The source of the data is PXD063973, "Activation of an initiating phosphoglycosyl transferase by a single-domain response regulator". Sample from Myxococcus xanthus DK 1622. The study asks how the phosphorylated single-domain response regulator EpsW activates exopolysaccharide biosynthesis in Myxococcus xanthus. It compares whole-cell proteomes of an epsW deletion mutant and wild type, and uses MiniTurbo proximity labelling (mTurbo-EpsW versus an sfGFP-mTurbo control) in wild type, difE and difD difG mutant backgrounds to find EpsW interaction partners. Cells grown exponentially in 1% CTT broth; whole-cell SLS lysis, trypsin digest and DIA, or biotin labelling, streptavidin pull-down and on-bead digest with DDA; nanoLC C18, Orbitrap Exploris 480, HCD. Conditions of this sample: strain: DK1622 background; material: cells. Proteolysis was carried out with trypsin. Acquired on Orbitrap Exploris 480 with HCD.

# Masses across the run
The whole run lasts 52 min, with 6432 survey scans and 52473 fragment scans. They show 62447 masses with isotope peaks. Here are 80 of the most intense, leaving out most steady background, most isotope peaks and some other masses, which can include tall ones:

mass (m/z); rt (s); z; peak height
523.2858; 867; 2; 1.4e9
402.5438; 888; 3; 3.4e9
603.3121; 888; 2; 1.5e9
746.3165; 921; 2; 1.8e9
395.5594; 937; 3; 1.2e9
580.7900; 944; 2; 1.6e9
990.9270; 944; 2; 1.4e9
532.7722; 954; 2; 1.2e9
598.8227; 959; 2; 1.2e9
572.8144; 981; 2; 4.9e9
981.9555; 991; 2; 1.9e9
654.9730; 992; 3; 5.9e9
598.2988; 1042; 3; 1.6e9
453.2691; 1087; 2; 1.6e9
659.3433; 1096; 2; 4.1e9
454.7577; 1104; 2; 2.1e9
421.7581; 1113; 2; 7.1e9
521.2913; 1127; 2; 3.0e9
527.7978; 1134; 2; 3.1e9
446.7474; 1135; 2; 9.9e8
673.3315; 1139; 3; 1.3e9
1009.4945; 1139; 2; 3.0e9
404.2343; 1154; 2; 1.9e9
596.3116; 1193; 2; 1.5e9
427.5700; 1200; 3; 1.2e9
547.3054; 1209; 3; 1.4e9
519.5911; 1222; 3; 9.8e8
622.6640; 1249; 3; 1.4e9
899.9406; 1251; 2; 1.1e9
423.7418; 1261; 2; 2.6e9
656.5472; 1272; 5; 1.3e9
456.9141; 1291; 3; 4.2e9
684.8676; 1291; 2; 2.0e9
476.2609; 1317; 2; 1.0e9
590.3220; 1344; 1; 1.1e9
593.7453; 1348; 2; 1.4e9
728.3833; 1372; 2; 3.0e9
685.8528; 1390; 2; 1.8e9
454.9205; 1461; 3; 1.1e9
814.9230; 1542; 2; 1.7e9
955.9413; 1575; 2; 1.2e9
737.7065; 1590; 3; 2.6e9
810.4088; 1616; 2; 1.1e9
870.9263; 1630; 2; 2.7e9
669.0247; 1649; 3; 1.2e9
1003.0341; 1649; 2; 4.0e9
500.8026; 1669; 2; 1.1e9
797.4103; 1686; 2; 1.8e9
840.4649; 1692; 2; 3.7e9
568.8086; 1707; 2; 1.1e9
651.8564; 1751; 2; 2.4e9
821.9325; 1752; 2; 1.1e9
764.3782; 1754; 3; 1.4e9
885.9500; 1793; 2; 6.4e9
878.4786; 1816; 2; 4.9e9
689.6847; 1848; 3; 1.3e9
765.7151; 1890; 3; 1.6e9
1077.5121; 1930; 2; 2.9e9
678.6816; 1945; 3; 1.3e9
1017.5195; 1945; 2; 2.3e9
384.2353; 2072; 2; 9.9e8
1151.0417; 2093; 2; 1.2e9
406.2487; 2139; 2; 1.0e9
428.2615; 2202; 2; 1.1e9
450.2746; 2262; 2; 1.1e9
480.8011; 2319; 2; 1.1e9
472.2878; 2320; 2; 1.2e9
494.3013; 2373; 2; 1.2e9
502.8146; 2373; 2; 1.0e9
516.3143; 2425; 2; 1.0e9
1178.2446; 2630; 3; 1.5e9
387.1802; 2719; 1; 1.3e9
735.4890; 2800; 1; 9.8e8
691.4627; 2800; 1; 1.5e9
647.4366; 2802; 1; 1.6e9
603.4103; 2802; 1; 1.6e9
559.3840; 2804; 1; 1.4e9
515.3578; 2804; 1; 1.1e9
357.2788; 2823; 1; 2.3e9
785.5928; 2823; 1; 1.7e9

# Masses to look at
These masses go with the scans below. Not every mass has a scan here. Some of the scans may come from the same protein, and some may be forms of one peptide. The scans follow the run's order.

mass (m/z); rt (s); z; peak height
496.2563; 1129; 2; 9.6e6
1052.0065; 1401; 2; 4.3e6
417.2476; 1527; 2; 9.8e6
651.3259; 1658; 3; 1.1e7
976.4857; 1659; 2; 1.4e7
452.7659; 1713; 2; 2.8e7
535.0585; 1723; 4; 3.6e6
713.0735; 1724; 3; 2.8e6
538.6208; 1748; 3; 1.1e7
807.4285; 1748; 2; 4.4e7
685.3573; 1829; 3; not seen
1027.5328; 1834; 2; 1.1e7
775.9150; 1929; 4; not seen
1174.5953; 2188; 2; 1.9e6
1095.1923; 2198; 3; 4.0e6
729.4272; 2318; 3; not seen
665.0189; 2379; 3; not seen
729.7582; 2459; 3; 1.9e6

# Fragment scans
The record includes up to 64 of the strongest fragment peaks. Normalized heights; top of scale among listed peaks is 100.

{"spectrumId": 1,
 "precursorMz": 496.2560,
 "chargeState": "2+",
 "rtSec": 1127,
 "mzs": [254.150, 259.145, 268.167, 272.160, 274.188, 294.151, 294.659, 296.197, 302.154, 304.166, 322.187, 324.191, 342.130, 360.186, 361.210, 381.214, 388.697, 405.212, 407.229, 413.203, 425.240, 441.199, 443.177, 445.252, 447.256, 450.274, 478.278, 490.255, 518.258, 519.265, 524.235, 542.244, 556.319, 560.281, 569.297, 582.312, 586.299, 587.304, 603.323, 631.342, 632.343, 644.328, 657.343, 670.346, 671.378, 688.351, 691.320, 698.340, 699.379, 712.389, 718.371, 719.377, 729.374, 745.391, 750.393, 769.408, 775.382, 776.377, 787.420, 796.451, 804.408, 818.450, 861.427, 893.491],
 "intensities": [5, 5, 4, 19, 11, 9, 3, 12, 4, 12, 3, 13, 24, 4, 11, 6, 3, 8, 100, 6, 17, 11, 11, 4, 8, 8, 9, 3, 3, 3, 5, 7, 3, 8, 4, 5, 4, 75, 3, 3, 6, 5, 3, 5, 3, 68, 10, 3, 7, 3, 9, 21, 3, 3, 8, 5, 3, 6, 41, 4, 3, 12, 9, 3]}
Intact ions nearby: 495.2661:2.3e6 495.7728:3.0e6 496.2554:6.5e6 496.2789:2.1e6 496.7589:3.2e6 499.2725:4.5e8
Matches:
  GFVTPEDVK | high, 95%
Protein: ATPase, AAA family (MXAN_5666, Q1D0L9)
Identified fragments: 361.210 y3+ | 490.255 y4+ | 587.304 y5+ | 294.151 y5++ | 688.351 y6+ | 787.420 y7+ | 304.166 b3+ | 405.212 b4+ | 569.297 y5-H2O+ | 670.346 y6-H2O+ | 769.408 y7-H2O+ | 342.130 PED internal | 441.199 PEDV internal | 443.177 TPED internal
Probably co-isolated: ATVSLEDVR/2 at m/z 495.27, with 272.160 b3+ | 274.188 y2+ | 518.258 y4+ | 631.342 y5+ | 718.371 y6+

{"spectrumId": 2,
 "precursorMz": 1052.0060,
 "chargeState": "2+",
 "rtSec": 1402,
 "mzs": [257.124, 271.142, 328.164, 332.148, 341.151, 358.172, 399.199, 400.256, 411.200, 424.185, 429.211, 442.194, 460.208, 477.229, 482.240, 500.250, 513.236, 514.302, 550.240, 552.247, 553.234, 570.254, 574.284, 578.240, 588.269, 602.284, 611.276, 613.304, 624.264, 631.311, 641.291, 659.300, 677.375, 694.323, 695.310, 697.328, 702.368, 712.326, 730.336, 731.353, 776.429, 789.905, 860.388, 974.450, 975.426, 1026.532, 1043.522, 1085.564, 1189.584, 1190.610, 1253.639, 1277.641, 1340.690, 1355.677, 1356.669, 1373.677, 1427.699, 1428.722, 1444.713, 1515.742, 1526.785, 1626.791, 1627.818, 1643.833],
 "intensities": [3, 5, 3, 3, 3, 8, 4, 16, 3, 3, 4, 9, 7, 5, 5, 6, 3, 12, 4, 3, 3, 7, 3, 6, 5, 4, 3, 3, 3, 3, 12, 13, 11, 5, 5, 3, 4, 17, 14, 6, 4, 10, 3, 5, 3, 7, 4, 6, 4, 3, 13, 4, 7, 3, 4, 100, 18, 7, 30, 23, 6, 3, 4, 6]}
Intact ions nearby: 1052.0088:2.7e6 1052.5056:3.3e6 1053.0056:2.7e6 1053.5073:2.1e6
Matches:
  TETGAQAAPSYSYVYNPVGK | very high, 99%
Protein: Lipoprotein (MXAN_5773, Q1D0B3)
Identified fragments: 400.256 y4+ | 514.302 y5+ | 677.375 y6+ | 776.429 y7+ | 1026.532 y9+ | 1189.584 y10+ | 1373.677 y12+ | 1444.713 y13+ | 1515.742 y14+ | 1643.833 y15+ | 332.148 b3+ | 460.208 b5+ | 588.269 b6+ | 659.300 b7+ | 730.336 b8+ | 1355.677 y12-H2O+ | 1356.669 y12-NH3+ | 1427.699 y13-NH3+ | 1626.791 y15-NH3+ | 442.194 b5-H2O+ | 570.254 b6-H2O+ | 641.291 b7-H2O+ | 712.326 b8-H2O+ | 257.124 GAQ internal | 271.142 AQA internal | 328.164 GAQA internal | 358.172 TGAQ internal | 513.236 YSYV internal

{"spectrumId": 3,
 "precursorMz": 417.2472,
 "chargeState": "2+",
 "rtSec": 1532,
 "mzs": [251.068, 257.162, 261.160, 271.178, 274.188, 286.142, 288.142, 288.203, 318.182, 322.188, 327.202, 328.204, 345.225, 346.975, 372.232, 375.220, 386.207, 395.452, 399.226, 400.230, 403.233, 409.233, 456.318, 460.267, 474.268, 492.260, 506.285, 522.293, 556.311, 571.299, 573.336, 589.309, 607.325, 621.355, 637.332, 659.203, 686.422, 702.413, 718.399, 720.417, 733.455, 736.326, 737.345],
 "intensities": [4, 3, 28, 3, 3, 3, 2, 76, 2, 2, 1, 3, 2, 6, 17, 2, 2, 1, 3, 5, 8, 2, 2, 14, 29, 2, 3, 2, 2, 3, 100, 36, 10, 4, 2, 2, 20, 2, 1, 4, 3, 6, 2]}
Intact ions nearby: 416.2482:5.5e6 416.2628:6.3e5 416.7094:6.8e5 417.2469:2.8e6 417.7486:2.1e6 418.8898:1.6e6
Matches:
  FLVADLR | high, 95%
Protein: Methyltransferase domain-containing protein (MXAN_1348, Q1DCL8)
Identified fragments: 288.203 y2+ | 403.233 y3+ | 474.268 y4+ | 573.336 y5+ | 686.422 y6+ | 261.160 b2+ | 271.178 y2-NH3+ | 386.207 y3-NH3+ | 556.311 y5-NH3+ | 286.142 VAD internal | 399.226 LVAD internal

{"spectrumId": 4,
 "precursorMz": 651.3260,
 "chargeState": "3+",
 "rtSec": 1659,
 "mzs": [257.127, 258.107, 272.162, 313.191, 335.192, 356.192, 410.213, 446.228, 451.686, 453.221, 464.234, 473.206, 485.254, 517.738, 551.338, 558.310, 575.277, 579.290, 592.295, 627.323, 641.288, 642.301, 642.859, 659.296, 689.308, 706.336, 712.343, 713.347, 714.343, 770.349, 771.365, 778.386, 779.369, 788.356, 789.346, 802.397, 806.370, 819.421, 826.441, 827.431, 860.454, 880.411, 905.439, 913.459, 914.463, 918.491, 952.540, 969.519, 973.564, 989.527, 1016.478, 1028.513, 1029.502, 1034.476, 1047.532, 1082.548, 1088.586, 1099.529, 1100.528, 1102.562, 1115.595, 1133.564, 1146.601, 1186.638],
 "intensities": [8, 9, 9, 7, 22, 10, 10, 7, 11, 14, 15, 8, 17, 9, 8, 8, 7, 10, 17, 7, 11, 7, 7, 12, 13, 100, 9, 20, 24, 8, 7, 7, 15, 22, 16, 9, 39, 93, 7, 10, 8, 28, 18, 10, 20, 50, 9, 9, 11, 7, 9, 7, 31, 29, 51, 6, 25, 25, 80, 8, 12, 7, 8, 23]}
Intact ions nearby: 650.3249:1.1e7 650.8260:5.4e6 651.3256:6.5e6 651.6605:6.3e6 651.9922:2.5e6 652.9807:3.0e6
Matches:
  VQQESSFVEVLNQETSK | very high, 99%
Protein: ATPase, AAA family (MXAN_5666, Q1D0L9)
Identified fragments: 335.192 y3+ | 464.234 y4+ | 592.295 y5+ | 706.336 y6+ | 819.421 y7+ | 410.213 y7++ | 918.491 y8+ | 1047.532 y9+ | 1146.601 y10+ | 356.192 b3+ | 659.296 b6+ | 806.370 b7+ | 905.439 b8+ | 1034.476 b9+ | 446.228 y4-H2O+ | 689.308 y6-NH3+ | 802.397 y7-NH3+ | 641.288 b6-H2O+ | 788.356 b7-H2O+ | 789.346 b7-NH3+ | 1016.478 b9-H2O+ | 258.107 QE internal

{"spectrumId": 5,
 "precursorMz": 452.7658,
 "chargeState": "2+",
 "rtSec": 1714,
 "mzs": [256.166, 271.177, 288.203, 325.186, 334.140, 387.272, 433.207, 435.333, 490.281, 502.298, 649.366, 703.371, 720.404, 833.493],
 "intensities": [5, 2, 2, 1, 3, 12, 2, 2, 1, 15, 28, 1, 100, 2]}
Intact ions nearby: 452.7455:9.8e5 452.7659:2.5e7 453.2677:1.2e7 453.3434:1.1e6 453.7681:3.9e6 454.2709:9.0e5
Matches:
  AIAFDVLR | very high, 99%
Protein: ATPase, AAA family (MXAN_5666, Q1D0L9)
Identified fragments: 288.203 y2+ | 387.272 y3+ | 502.298 y4+ | 649.366 y5+ | 325.186 y5++ | 720.404 y6+ | 833.493 y7+ | 256.166 b3+ | 271.177 y2-NH3+ | 703.371 y6-NH3+ | 334.140 AFD internal | 433.207 AFDV internal

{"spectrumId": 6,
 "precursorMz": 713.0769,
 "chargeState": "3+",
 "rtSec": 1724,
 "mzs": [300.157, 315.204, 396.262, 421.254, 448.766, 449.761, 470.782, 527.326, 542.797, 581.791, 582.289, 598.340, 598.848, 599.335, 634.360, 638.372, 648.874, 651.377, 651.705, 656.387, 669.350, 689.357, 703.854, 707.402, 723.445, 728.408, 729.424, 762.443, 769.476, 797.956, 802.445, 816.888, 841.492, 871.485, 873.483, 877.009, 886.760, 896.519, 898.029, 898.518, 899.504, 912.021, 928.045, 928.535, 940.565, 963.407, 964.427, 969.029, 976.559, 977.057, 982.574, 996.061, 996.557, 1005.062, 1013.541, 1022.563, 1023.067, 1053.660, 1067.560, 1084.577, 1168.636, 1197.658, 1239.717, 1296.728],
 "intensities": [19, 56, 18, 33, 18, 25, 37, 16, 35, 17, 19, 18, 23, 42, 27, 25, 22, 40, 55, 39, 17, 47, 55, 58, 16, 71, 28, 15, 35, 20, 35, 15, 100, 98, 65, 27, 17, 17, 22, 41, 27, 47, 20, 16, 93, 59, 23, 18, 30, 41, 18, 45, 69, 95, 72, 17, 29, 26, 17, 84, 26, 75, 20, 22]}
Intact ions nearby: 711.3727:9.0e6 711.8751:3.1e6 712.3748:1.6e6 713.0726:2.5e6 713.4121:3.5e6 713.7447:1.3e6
Matches:
  KGPIFANIVLADEINRAPAK | very high, 99%
Protein: ATPase, AAA family (MXAN_5666, Q1D0L9)
Identified fragments: 315.204 y3+ | 656.387 y6+ | 769.476 y7+ | 898.518 y8+ | 449.761 y8++ | 1013.541 y9+ | 1084.577 y10+ | 542.797 y10++ | 1197.658 y11+ | 599.335 y11++ | 1296.728 y12+ | 648.874 y12++ | 762.443 y14++ | 797.956 y15++ | 871.485 y16++ | 976.559 y18++ | 651.377 y18+++ | 1005.062 y19++ | 396.262 b4+ | 728.408 b7+ | 841.492 b8+ | 421.254 b8++ | 940.565 b9+ | 470.782 b9++ | 1053.660 b10+ | 527.326 b10++ | 1239.717 b12+ | 912.021 b17++ | 996.061 b19++ | 1067.560 y10-NH3+ | 996.557 y19-NH3++ | 707.402 precursor-NH3+++ | 300.157 LAD internal | 977.057 y18++ M+1
Probably co-isolated: KGQVLAALDASNVAISVEQAR/3 at m/z 714.06, with 689.357 y6+ | 802.445 y7+ | 873.483 y8+ | 896.519 b9+ | 1168.636 b12+

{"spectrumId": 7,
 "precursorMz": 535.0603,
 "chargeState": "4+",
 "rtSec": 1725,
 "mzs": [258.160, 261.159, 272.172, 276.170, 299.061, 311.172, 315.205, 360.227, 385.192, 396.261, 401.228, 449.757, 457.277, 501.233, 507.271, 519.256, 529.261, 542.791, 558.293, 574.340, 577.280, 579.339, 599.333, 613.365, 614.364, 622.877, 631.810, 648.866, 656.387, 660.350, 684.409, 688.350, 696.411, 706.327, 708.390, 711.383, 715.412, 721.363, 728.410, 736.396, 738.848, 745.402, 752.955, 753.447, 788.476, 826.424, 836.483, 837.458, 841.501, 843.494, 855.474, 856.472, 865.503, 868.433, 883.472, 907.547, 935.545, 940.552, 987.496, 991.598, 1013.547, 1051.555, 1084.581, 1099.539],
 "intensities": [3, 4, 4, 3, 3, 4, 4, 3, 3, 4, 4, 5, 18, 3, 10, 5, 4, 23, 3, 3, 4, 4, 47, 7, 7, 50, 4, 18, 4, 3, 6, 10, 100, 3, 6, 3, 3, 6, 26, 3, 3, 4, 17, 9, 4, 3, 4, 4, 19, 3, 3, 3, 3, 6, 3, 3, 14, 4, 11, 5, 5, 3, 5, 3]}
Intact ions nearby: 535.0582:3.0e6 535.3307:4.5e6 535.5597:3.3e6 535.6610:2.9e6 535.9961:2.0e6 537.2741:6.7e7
The same neutral mass as scan 6, in a different charge state and at about the same time. The peaks in common include that scan's y3+, y6+, y8++, y9+, y10+, y10++, y11++ and y12++.
Matches:
  KGPIFANIVLADEINRAPAK | very high, 99%
Protein: ATPase, AAA family (MXAN_5666, Q1D0L9)
Identified fragments: 315.205 y3+ | 656.387 y6+ | 449.757 y8++ | 1013.547 y9+ | 507.271 y9++ | 1084.581 y10+ | 542.791 y10++ | 599.333 y11++ | 648.866 y12++ | 396.261 b4+ | 272.172 b5++ | 614.364 b6+ | 728.410 b7+ | 841.501 b8+ | 940.552 b9+ | 696.411 y13-H2O++ | 711.383 b7-NH3+ | 261.159 IF internal
Probably co-isolated: VIFPRPPLAGVPNVK/3 at m/z 535.33, with 360.227 b3+ | 457.277 y4+ | 613.365 y6+ | 684.409 y7+ | 991.598 y10+

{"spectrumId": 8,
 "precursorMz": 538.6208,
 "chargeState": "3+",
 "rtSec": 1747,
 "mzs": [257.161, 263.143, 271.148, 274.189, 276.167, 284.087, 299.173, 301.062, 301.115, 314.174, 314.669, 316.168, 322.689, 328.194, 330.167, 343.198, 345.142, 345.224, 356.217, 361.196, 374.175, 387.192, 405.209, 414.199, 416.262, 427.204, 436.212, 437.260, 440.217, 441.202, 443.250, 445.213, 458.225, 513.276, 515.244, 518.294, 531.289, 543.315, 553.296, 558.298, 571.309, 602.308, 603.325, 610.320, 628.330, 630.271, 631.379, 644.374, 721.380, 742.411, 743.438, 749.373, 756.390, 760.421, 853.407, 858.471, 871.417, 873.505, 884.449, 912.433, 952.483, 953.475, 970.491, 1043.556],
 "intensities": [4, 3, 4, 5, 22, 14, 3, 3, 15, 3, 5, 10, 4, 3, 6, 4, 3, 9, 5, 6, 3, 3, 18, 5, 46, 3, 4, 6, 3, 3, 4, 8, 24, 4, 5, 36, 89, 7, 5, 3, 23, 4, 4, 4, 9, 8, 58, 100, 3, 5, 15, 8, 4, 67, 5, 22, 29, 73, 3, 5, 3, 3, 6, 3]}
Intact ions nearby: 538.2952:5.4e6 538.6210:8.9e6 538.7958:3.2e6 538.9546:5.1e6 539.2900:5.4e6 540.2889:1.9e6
Matches:
  IQTDIGQDVIDAAVR | very high, 99%
Protein: Protein GrpE (grpE, A0A7Y4IFI6)
Identified fragments: 274.189 y2+ | 345.224 y3+ | 416.262 y4+ | 531.289 y5+ | 644.374 y6+ | 322.689 y6++ | 743.438 y7+ | 858.471 y8+ | 1043.556 y10+ | 343.198 b3+ | 458.225 b4+ | 571.309 b5+ | 628.330 b6+ | 756.390 b7+ | 871.417 b8+ | 970.491 b9+ | 257.161 y2-NH3+ | 513.276 y5-H2O+ | 314.174 y6-NH3++ | 440.217 b4-H2O+ | 441.202 b4-NH3+ | 553.296 b5-H2O+ | 610.320 b6-H2O+ | 853.407 b8-H2O+ | 952.483 b9-H2O+ | 543.315 a5+ | 299.173 IGQ internal | 301.115 GQD internal | 330.167 TDI internal | 345.142 QTD internal | 414.199 DIGQ internal

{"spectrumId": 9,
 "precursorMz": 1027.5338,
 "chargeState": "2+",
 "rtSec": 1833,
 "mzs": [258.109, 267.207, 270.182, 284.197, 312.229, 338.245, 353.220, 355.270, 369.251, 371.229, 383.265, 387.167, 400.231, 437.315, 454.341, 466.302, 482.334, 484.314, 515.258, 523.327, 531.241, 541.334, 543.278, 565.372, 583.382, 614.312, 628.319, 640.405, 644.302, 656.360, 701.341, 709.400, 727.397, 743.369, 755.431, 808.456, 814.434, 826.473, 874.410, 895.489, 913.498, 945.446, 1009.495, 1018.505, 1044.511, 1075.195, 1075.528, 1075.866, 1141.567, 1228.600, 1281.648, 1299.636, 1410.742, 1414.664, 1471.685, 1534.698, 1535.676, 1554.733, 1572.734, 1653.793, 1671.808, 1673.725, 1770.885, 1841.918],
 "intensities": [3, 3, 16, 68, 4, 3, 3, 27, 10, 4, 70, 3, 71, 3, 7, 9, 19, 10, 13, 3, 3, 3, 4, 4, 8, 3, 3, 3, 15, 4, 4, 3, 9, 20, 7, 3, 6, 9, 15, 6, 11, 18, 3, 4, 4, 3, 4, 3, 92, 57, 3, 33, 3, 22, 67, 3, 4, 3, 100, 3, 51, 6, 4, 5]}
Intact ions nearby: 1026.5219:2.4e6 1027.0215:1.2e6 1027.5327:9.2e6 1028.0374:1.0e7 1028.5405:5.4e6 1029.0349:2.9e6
Matches:
  LVAVVTGDASPVAMVEDPAGR | very high, 99%
Protein: Lipoprotein (MXAN_5773, Q1D0B3)
Identified fragments: 400.231 y4+ | 515.258 y5+ | 644.302 y6+ | 743.369 y7+ | 874.410 y8+ | 945.446 y9+ | 1044.511 y10+ | 1141.567 y11+ | 1228.600 y12+ | 1299.636 y13+ | 1414.664 y14+ | 1471.685 y15+ | 1572.734 y16+ | 1671.808 y17+ | 1770.885 y18+ | 1841.918 y19+ | 284.197 b3+ | 383.265 b4+ | 482.334 b5+ | 583.382 b6+ | 640.405 b7+ | 755.431 b8+ | 826.473 b9+ | 913.498 b10+ | 1554.733 y16-H2O+ | 1653.793 y17-H2O+ | 565.372 b6-H2O+ | 808.456 b9-H2O+ | 895.489 b10-H2O+ | 355.270 a4+ | 454.341 a5+ | 270.182 VAV internal | 369.251 VAVV internal | 371.229 AVVT internal

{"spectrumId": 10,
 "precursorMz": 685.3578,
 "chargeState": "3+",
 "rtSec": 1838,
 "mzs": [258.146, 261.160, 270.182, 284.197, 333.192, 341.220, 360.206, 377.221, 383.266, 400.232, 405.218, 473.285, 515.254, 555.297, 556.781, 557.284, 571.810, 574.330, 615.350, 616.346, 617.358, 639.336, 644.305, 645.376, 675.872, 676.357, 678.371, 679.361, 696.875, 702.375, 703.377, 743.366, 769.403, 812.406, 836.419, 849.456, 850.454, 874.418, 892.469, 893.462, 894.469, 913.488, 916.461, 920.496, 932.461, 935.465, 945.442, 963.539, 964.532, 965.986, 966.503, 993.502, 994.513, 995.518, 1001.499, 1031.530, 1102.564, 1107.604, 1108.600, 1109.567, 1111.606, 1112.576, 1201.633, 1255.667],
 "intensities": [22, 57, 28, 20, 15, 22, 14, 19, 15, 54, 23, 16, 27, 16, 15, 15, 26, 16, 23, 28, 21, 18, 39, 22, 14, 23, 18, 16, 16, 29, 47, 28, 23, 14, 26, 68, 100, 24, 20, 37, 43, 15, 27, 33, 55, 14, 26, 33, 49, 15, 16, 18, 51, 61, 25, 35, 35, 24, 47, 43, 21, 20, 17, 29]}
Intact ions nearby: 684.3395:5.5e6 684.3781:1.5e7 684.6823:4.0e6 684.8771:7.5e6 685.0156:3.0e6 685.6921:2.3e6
Same neutral mass as scan 9, at another charge and at about the same time. Shared peaks include that scan's b4+, b10+, y4+, y5+, y6+, y7+, y8+ and y9+.
Matches:
  LVAVVTGDASPVAMVEDPAGR | high, 90%
Protein: Lipoprotein (MXAN_5773, Q1D0B3)
Identified fragments: 400.232 y4+ | 515.254 y5+ | 644.305 y6+ | 743.366 y7+ | 874.418 y8+ | 945.442 y9+ | 836.419 y17++ | 284.197 b3+ | 383.266 b4+ | 913.488 b10+ | 679.361 precursor-H2O+++

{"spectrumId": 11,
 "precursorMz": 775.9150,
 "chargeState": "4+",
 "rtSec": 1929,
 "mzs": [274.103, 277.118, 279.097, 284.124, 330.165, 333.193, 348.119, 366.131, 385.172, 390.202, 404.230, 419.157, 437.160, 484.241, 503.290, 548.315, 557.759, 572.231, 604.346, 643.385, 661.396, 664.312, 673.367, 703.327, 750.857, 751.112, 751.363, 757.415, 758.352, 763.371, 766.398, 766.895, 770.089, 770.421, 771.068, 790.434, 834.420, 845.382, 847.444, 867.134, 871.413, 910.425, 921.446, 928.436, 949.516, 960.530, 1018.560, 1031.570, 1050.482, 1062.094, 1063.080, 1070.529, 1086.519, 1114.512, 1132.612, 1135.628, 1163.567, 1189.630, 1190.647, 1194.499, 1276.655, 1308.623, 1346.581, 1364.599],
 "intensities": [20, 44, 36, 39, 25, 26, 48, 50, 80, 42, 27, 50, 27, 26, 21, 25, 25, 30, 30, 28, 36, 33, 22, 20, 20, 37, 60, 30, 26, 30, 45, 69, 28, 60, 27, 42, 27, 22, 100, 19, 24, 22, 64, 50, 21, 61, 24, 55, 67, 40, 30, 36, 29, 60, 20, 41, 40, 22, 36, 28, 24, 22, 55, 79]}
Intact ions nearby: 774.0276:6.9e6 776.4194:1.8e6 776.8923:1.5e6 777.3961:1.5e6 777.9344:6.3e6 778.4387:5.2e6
Matches:
  DSVTVTEVFSGN[Deamidated]GEIIKNPVTLQLKPDAK | low, 40%
  something unlisted | low, 60%
Protein: Lipoprotein (MXAN_5773, Q1D0B3), if the peptide is right
Identified fragments: 1018.560 y19++ | 1062.094 y20++ | 1135.628 y21++ | 757.415 y21+++ | 790.434 y22+++ | 867.134 y24+++ | 548.315 y10-NH3++ | 284.124 b3-H2O+ | 385.172 b4-H2O+ | 484.241 b5-H2O+ | 1086.519 b21-NH3++

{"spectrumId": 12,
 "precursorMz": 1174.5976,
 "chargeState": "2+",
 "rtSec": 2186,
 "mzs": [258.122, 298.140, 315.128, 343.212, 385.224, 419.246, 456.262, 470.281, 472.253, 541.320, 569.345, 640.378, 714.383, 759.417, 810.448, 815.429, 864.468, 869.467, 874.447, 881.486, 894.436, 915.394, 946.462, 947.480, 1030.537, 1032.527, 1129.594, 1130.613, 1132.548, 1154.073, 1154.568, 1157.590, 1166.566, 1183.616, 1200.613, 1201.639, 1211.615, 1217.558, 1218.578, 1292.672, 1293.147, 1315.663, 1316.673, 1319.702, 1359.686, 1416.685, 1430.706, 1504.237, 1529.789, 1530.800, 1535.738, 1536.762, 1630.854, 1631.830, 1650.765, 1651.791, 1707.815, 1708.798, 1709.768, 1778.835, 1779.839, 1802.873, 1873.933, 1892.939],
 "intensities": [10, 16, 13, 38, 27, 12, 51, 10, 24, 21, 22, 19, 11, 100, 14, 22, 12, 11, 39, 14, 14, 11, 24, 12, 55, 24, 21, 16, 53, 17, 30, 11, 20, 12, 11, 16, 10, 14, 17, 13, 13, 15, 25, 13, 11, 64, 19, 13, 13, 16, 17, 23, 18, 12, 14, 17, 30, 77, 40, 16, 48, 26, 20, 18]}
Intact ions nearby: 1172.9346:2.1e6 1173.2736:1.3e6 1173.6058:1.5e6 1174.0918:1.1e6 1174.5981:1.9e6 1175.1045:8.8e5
Matches:
  VVWALAGDGYDAVGVDPSGVMIR with an M+1 precursor | very high, 99%
Protein: Methyltransferase domain-containing protein (MXAN_1348, Q1DCL8)
Identified fragments: 419.246 y3+ | 759.417 y7+ | 874.447 y8+ | 1030.537 y10+ | 1129.594 y11+ | 1315.663 y13+ | 1535.738 y15+ | 1650.765 y16+ | 1707.815 y17+ | 1778.835 y18+ | 946.462 y19++ | 385.224 b3+ | 456.262 b4+ | 569.345 b5+ | 640.378 b6+ | 869.467 b9+ | 1032.527 b10+ | 1218.578 b12+ | 1183.616 y12-NH3+ | 1873.933 y19-H2O+ | 1316.673 y13+ M+1 | 1779.839 y18+ M+1

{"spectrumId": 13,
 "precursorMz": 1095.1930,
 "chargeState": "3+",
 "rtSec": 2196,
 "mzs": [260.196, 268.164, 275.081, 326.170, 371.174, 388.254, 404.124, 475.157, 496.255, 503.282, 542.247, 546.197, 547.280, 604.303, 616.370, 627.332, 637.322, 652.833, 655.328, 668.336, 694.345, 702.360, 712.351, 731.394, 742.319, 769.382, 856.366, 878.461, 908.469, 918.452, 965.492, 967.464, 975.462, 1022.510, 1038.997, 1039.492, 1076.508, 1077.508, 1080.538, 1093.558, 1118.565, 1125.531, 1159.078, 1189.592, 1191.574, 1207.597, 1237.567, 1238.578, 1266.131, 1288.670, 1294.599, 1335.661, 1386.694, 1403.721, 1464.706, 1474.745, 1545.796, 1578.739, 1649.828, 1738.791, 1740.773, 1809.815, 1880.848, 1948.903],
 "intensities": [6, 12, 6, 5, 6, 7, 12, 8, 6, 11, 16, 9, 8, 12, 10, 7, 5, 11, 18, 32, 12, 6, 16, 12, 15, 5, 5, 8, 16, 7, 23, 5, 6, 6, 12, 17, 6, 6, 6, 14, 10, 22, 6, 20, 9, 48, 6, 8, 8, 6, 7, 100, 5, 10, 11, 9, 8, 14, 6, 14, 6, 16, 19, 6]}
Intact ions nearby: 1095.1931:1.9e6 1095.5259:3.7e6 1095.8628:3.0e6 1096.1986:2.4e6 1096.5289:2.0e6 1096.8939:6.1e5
Matches:
  SPIDELGPVNANPVAAC[Carbamidomethyl]NEPLC[Carbamidomethyl]SFDLDQLK | high, 90%
  PSIDELGPVNANPVAAC[Carbamidomethyl]NEPLC[Carbamidomethyl]SFDLDQLK | very low, 10%
The order of two neighbouring residues is in doubt.
Protein: Lipoprotein (MXAN_5773, Q1D0B3)
Identified fragments, assuming the first: 260.196 y2+ | 388.254 y3+ | 503.282 y4+ | 616.370 y5+ | 731.394 y6+ | 878.461 y7+ | 965.492 y8+ | 1125.531 y9+ | 1335.661 y11+ | 668.336 y11++ | 1464.706 y12+ | 1578.739 y13+ | 1738.791 y14+ | 1809.815 y15+ | 1880.848 y16+ | 1038.997 y18++ | 542.247 b5+ | 655.328 b6+ | 712.351 b7+ | 908.469 b9+ | 1022.510 b10+ | 1093.558 b11+ | 1207.597 b12+ | 1403.721 b14+ | 1474.745 b15+ | 1545.796 b16+ | 1948.903 b19+ | 637.322 b6-H2O+ | 694.345 b7-H2O+ | 1189.592 b12-H2O+ | 1386.694 b14-NH3+ | 627.332 a6+ | 268.164 LGP internal | 275.081 C[Carbamidomethyl]N internal | 326.170 PID internal | 371.174 PLC[Carbamidomethyl] internal | 404.124 C[Carbamidomethyl]NE internal | 475.157 AC[Carbamidomethyl]NE internal | 496.255 PVNAN internal | 1039.492 y18++ M+1
Probably co-isolated: AAQAEAQVESLTVGQGGAEAQVASLTEELEAAR/3 at m/z 1095.55, with 769.382 b8+ | 918.452 y8+ | 1118.565 y10+ | 1288.670 y12+

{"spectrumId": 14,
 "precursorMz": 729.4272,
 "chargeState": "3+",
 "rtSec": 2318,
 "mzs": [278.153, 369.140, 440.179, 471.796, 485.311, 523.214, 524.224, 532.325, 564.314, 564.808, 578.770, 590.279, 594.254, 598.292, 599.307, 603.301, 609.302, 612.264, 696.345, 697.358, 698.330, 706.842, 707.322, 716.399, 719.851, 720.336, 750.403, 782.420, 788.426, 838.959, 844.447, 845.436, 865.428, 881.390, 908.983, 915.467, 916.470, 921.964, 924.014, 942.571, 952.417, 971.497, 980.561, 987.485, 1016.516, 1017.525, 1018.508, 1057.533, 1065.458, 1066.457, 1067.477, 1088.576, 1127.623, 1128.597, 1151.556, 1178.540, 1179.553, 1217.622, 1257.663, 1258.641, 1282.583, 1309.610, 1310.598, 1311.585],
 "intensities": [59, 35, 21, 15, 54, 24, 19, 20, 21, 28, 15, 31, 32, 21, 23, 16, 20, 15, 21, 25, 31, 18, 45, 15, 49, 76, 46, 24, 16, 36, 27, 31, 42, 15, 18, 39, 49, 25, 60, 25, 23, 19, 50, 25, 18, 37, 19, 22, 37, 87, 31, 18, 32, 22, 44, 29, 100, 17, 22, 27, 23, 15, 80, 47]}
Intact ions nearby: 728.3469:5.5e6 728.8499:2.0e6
Matches:
  ILIGLLC[Carbamidomethyl]NGHVLLEGVPGLAK | high, 90%
Protein: ATPase, AAA family (MXAN_5666, Q1D0L9)
Identified fragments: 485.311 y5+ | 782.420 y15++ | 838.959 y16++ | 924.014 y18++ | 980.561 y19++

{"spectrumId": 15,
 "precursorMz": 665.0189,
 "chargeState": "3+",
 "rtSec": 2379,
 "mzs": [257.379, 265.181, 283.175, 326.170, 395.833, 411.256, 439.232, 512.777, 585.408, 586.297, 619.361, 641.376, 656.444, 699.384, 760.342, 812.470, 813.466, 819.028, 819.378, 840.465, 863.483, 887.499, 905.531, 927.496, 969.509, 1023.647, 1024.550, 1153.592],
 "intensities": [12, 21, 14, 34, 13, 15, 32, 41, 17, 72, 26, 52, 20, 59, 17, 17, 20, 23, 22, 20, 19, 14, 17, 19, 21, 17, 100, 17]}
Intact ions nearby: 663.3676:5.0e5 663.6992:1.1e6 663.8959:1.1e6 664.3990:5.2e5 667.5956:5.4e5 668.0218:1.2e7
Matches:
  MPLSLVAQEPDLLFYTR | very high, 99%
Protein: Methyltransferase domain-containing protein (MXAN_1348, Q1DCL8)
Identified fragments: 439.232 y3+ | 586.297 y4+ | 699.384 y5+ | 812.470 y6+ | 927.496 y7+ | 1024.550 y8+ | 512.777 y8++ | 1153.592 y9+ | 641.376 b6+ | 840.465 b8+ | 969.509 b9+ | 326.170 PDL internal

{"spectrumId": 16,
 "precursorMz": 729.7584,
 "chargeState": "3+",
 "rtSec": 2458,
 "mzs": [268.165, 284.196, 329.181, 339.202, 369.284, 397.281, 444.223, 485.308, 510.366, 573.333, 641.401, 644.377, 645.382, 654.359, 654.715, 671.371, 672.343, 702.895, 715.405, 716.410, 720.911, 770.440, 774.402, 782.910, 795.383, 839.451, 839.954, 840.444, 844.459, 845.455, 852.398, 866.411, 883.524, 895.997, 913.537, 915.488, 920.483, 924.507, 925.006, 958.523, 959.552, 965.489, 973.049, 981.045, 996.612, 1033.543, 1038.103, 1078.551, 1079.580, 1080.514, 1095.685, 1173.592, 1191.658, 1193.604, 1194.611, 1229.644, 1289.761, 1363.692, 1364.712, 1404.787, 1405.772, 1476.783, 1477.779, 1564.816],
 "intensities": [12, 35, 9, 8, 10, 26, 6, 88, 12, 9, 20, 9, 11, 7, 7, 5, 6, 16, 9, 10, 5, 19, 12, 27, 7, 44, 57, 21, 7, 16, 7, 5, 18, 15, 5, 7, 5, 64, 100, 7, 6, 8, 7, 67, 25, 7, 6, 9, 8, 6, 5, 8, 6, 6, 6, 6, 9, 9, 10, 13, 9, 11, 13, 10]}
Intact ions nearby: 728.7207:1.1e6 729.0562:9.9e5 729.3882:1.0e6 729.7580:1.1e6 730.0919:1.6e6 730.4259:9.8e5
Against scan 14, this peptide measures about 0.99 Da heavier. Shared peaks include scan 14's y5+. Moved by the same mass, divided by the ion's charge: that scan's y15++ to 782.910, y16++ to 839.451, y18++ to 924.507, y19++ to 981.045.
Matches:
  ILIGLLC[Carbamidomethyl]N[Deamidated]GHVLLEGVPGLAK | very high, 99%
Protein: ATPase, AAA family (MXAN_5666, Q1D0L9)
Identified fragments: 485.308 y5+ | 641.401 y7+ | 770.440 y8+ | 883.524 y9+ | 996.612 y10+ | 1095.685 y11+ | 1289.761 y13+ | 645.382 y13++ | 1404.787 y14+ | 702.895 y14++ | 1564.816 y15+ | 782.910 y15++ | 839.451 y16++ | 895.997 y17++ | 924.507 y18++ | 981.045 y19++ | 397.281 b4+ | 510.366 b5+ | 1191.658 b11+ | 774.402 y15-NH3++ | 369.284 a4+ | 268.165 PGL internal | 284.196 LIG internal | 339.202 PGLA internal | 839.954 y16++ M+1 | 925.006 y18++ M+1

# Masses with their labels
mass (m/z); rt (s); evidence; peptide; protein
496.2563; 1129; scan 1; GFVTPEDVK; ATPase, AAA family (Q1D0L9)
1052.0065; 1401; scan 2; TETGAQAAPSYSYVYNPVGK; Lipoprotein (Q1D0B3)
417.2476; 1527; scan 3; FLVADLR; Methyltransferase domain-containing protein (Q1DCL8)
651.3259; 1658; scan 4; VQQESSFVEVLNQETSK; ATPase, AAA family (Q1D0L9)
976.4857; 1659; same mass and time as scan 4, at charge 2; VQQESSFVEVLNQETSK; ATPase, AAA family (Q1D0L9)
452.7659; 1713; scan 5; AIAFDVLR; ATPase, AAA family (Q1D0L9)
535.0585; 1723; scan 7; KGPIFANIVLADEINRAPAK; ATPase, AAA family (Q1D0L9)
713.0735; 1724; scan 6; KGPIFANIVLADEINRAPAK; ATPase, AAA family (Q1D0L9)
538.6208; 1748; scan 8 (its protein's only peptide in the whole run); IQTDIGQDVIDAAVR; grpE (rests on one peptide)
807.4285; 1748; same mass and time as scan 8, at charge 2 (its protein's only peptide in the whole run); IQTDIGQDVIDAAVR; grpE (rests on one peptide)
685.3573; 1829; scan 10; LVAVVTGDASPVAMVEDPAGR; Lipoprotein (Q1D0B3)
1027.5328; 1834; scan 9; LVAVVTGDASPVAMVEDPAGR; Lipoprotein (Q1D0B3)
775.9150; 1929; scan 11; DSVTVTEVFSGN[Deamidated]GEIIKNPVTLQLKPDAK (only a guess); Lipoprotein (Q1D0B3), if the peptide is right
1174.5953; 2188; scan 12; VVWALAGDGYDAVGVDPSGVMIR with an M+1 precursor; Methyltransferase domain-containing protein (Q1DCL8)
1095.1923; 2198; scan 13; SPIDELGPVNANPVAAC[Carbamidomethyl]NEPLC[Carbamidomethyl]SFDLDQLK; Lipoprotein (Q1D0B3)
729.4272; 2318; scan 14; ILIGLLC[Carbamidomethyl]NGHVLLEGVPGLAK; ATPase, AAA family (Q1D0L9)
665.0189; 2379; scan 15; MPLSLVAQEPDLLFYTR; Methyltransferase domain-containing protein (Q1DCL8)
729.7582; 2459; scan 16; ILIGLLC[Carbamidomethyl]N[Deamidated]GHVLLEGVPGLAK; ATPase, AAA family (Q1D0L9)

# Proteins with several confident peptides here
- Scans 1, 4, 5, 6, 7, 14 and 16: 5 peptides of ATPase, AAA family (MXAN_5666, Q1D0L9). These scans cover residues 12-28, 40-60, 106-125 and 283-299 of its 329 residues.
- Scans 2, 9, 10 and 13: 3 peptides of Lipoprotein (MXAN_5773, Q1D0B3). These scans cover residues 59-78 and 84-134 of its 200 residues. Scan 11 may belong here too.
- Scans 3, 12 and 15: 3 peptides of Methyltransferase domain-containing protein (MXAN_1348, Q1DCL8). These scans cover residues 44-60, 79-101 and 120-126 of its 266 residues.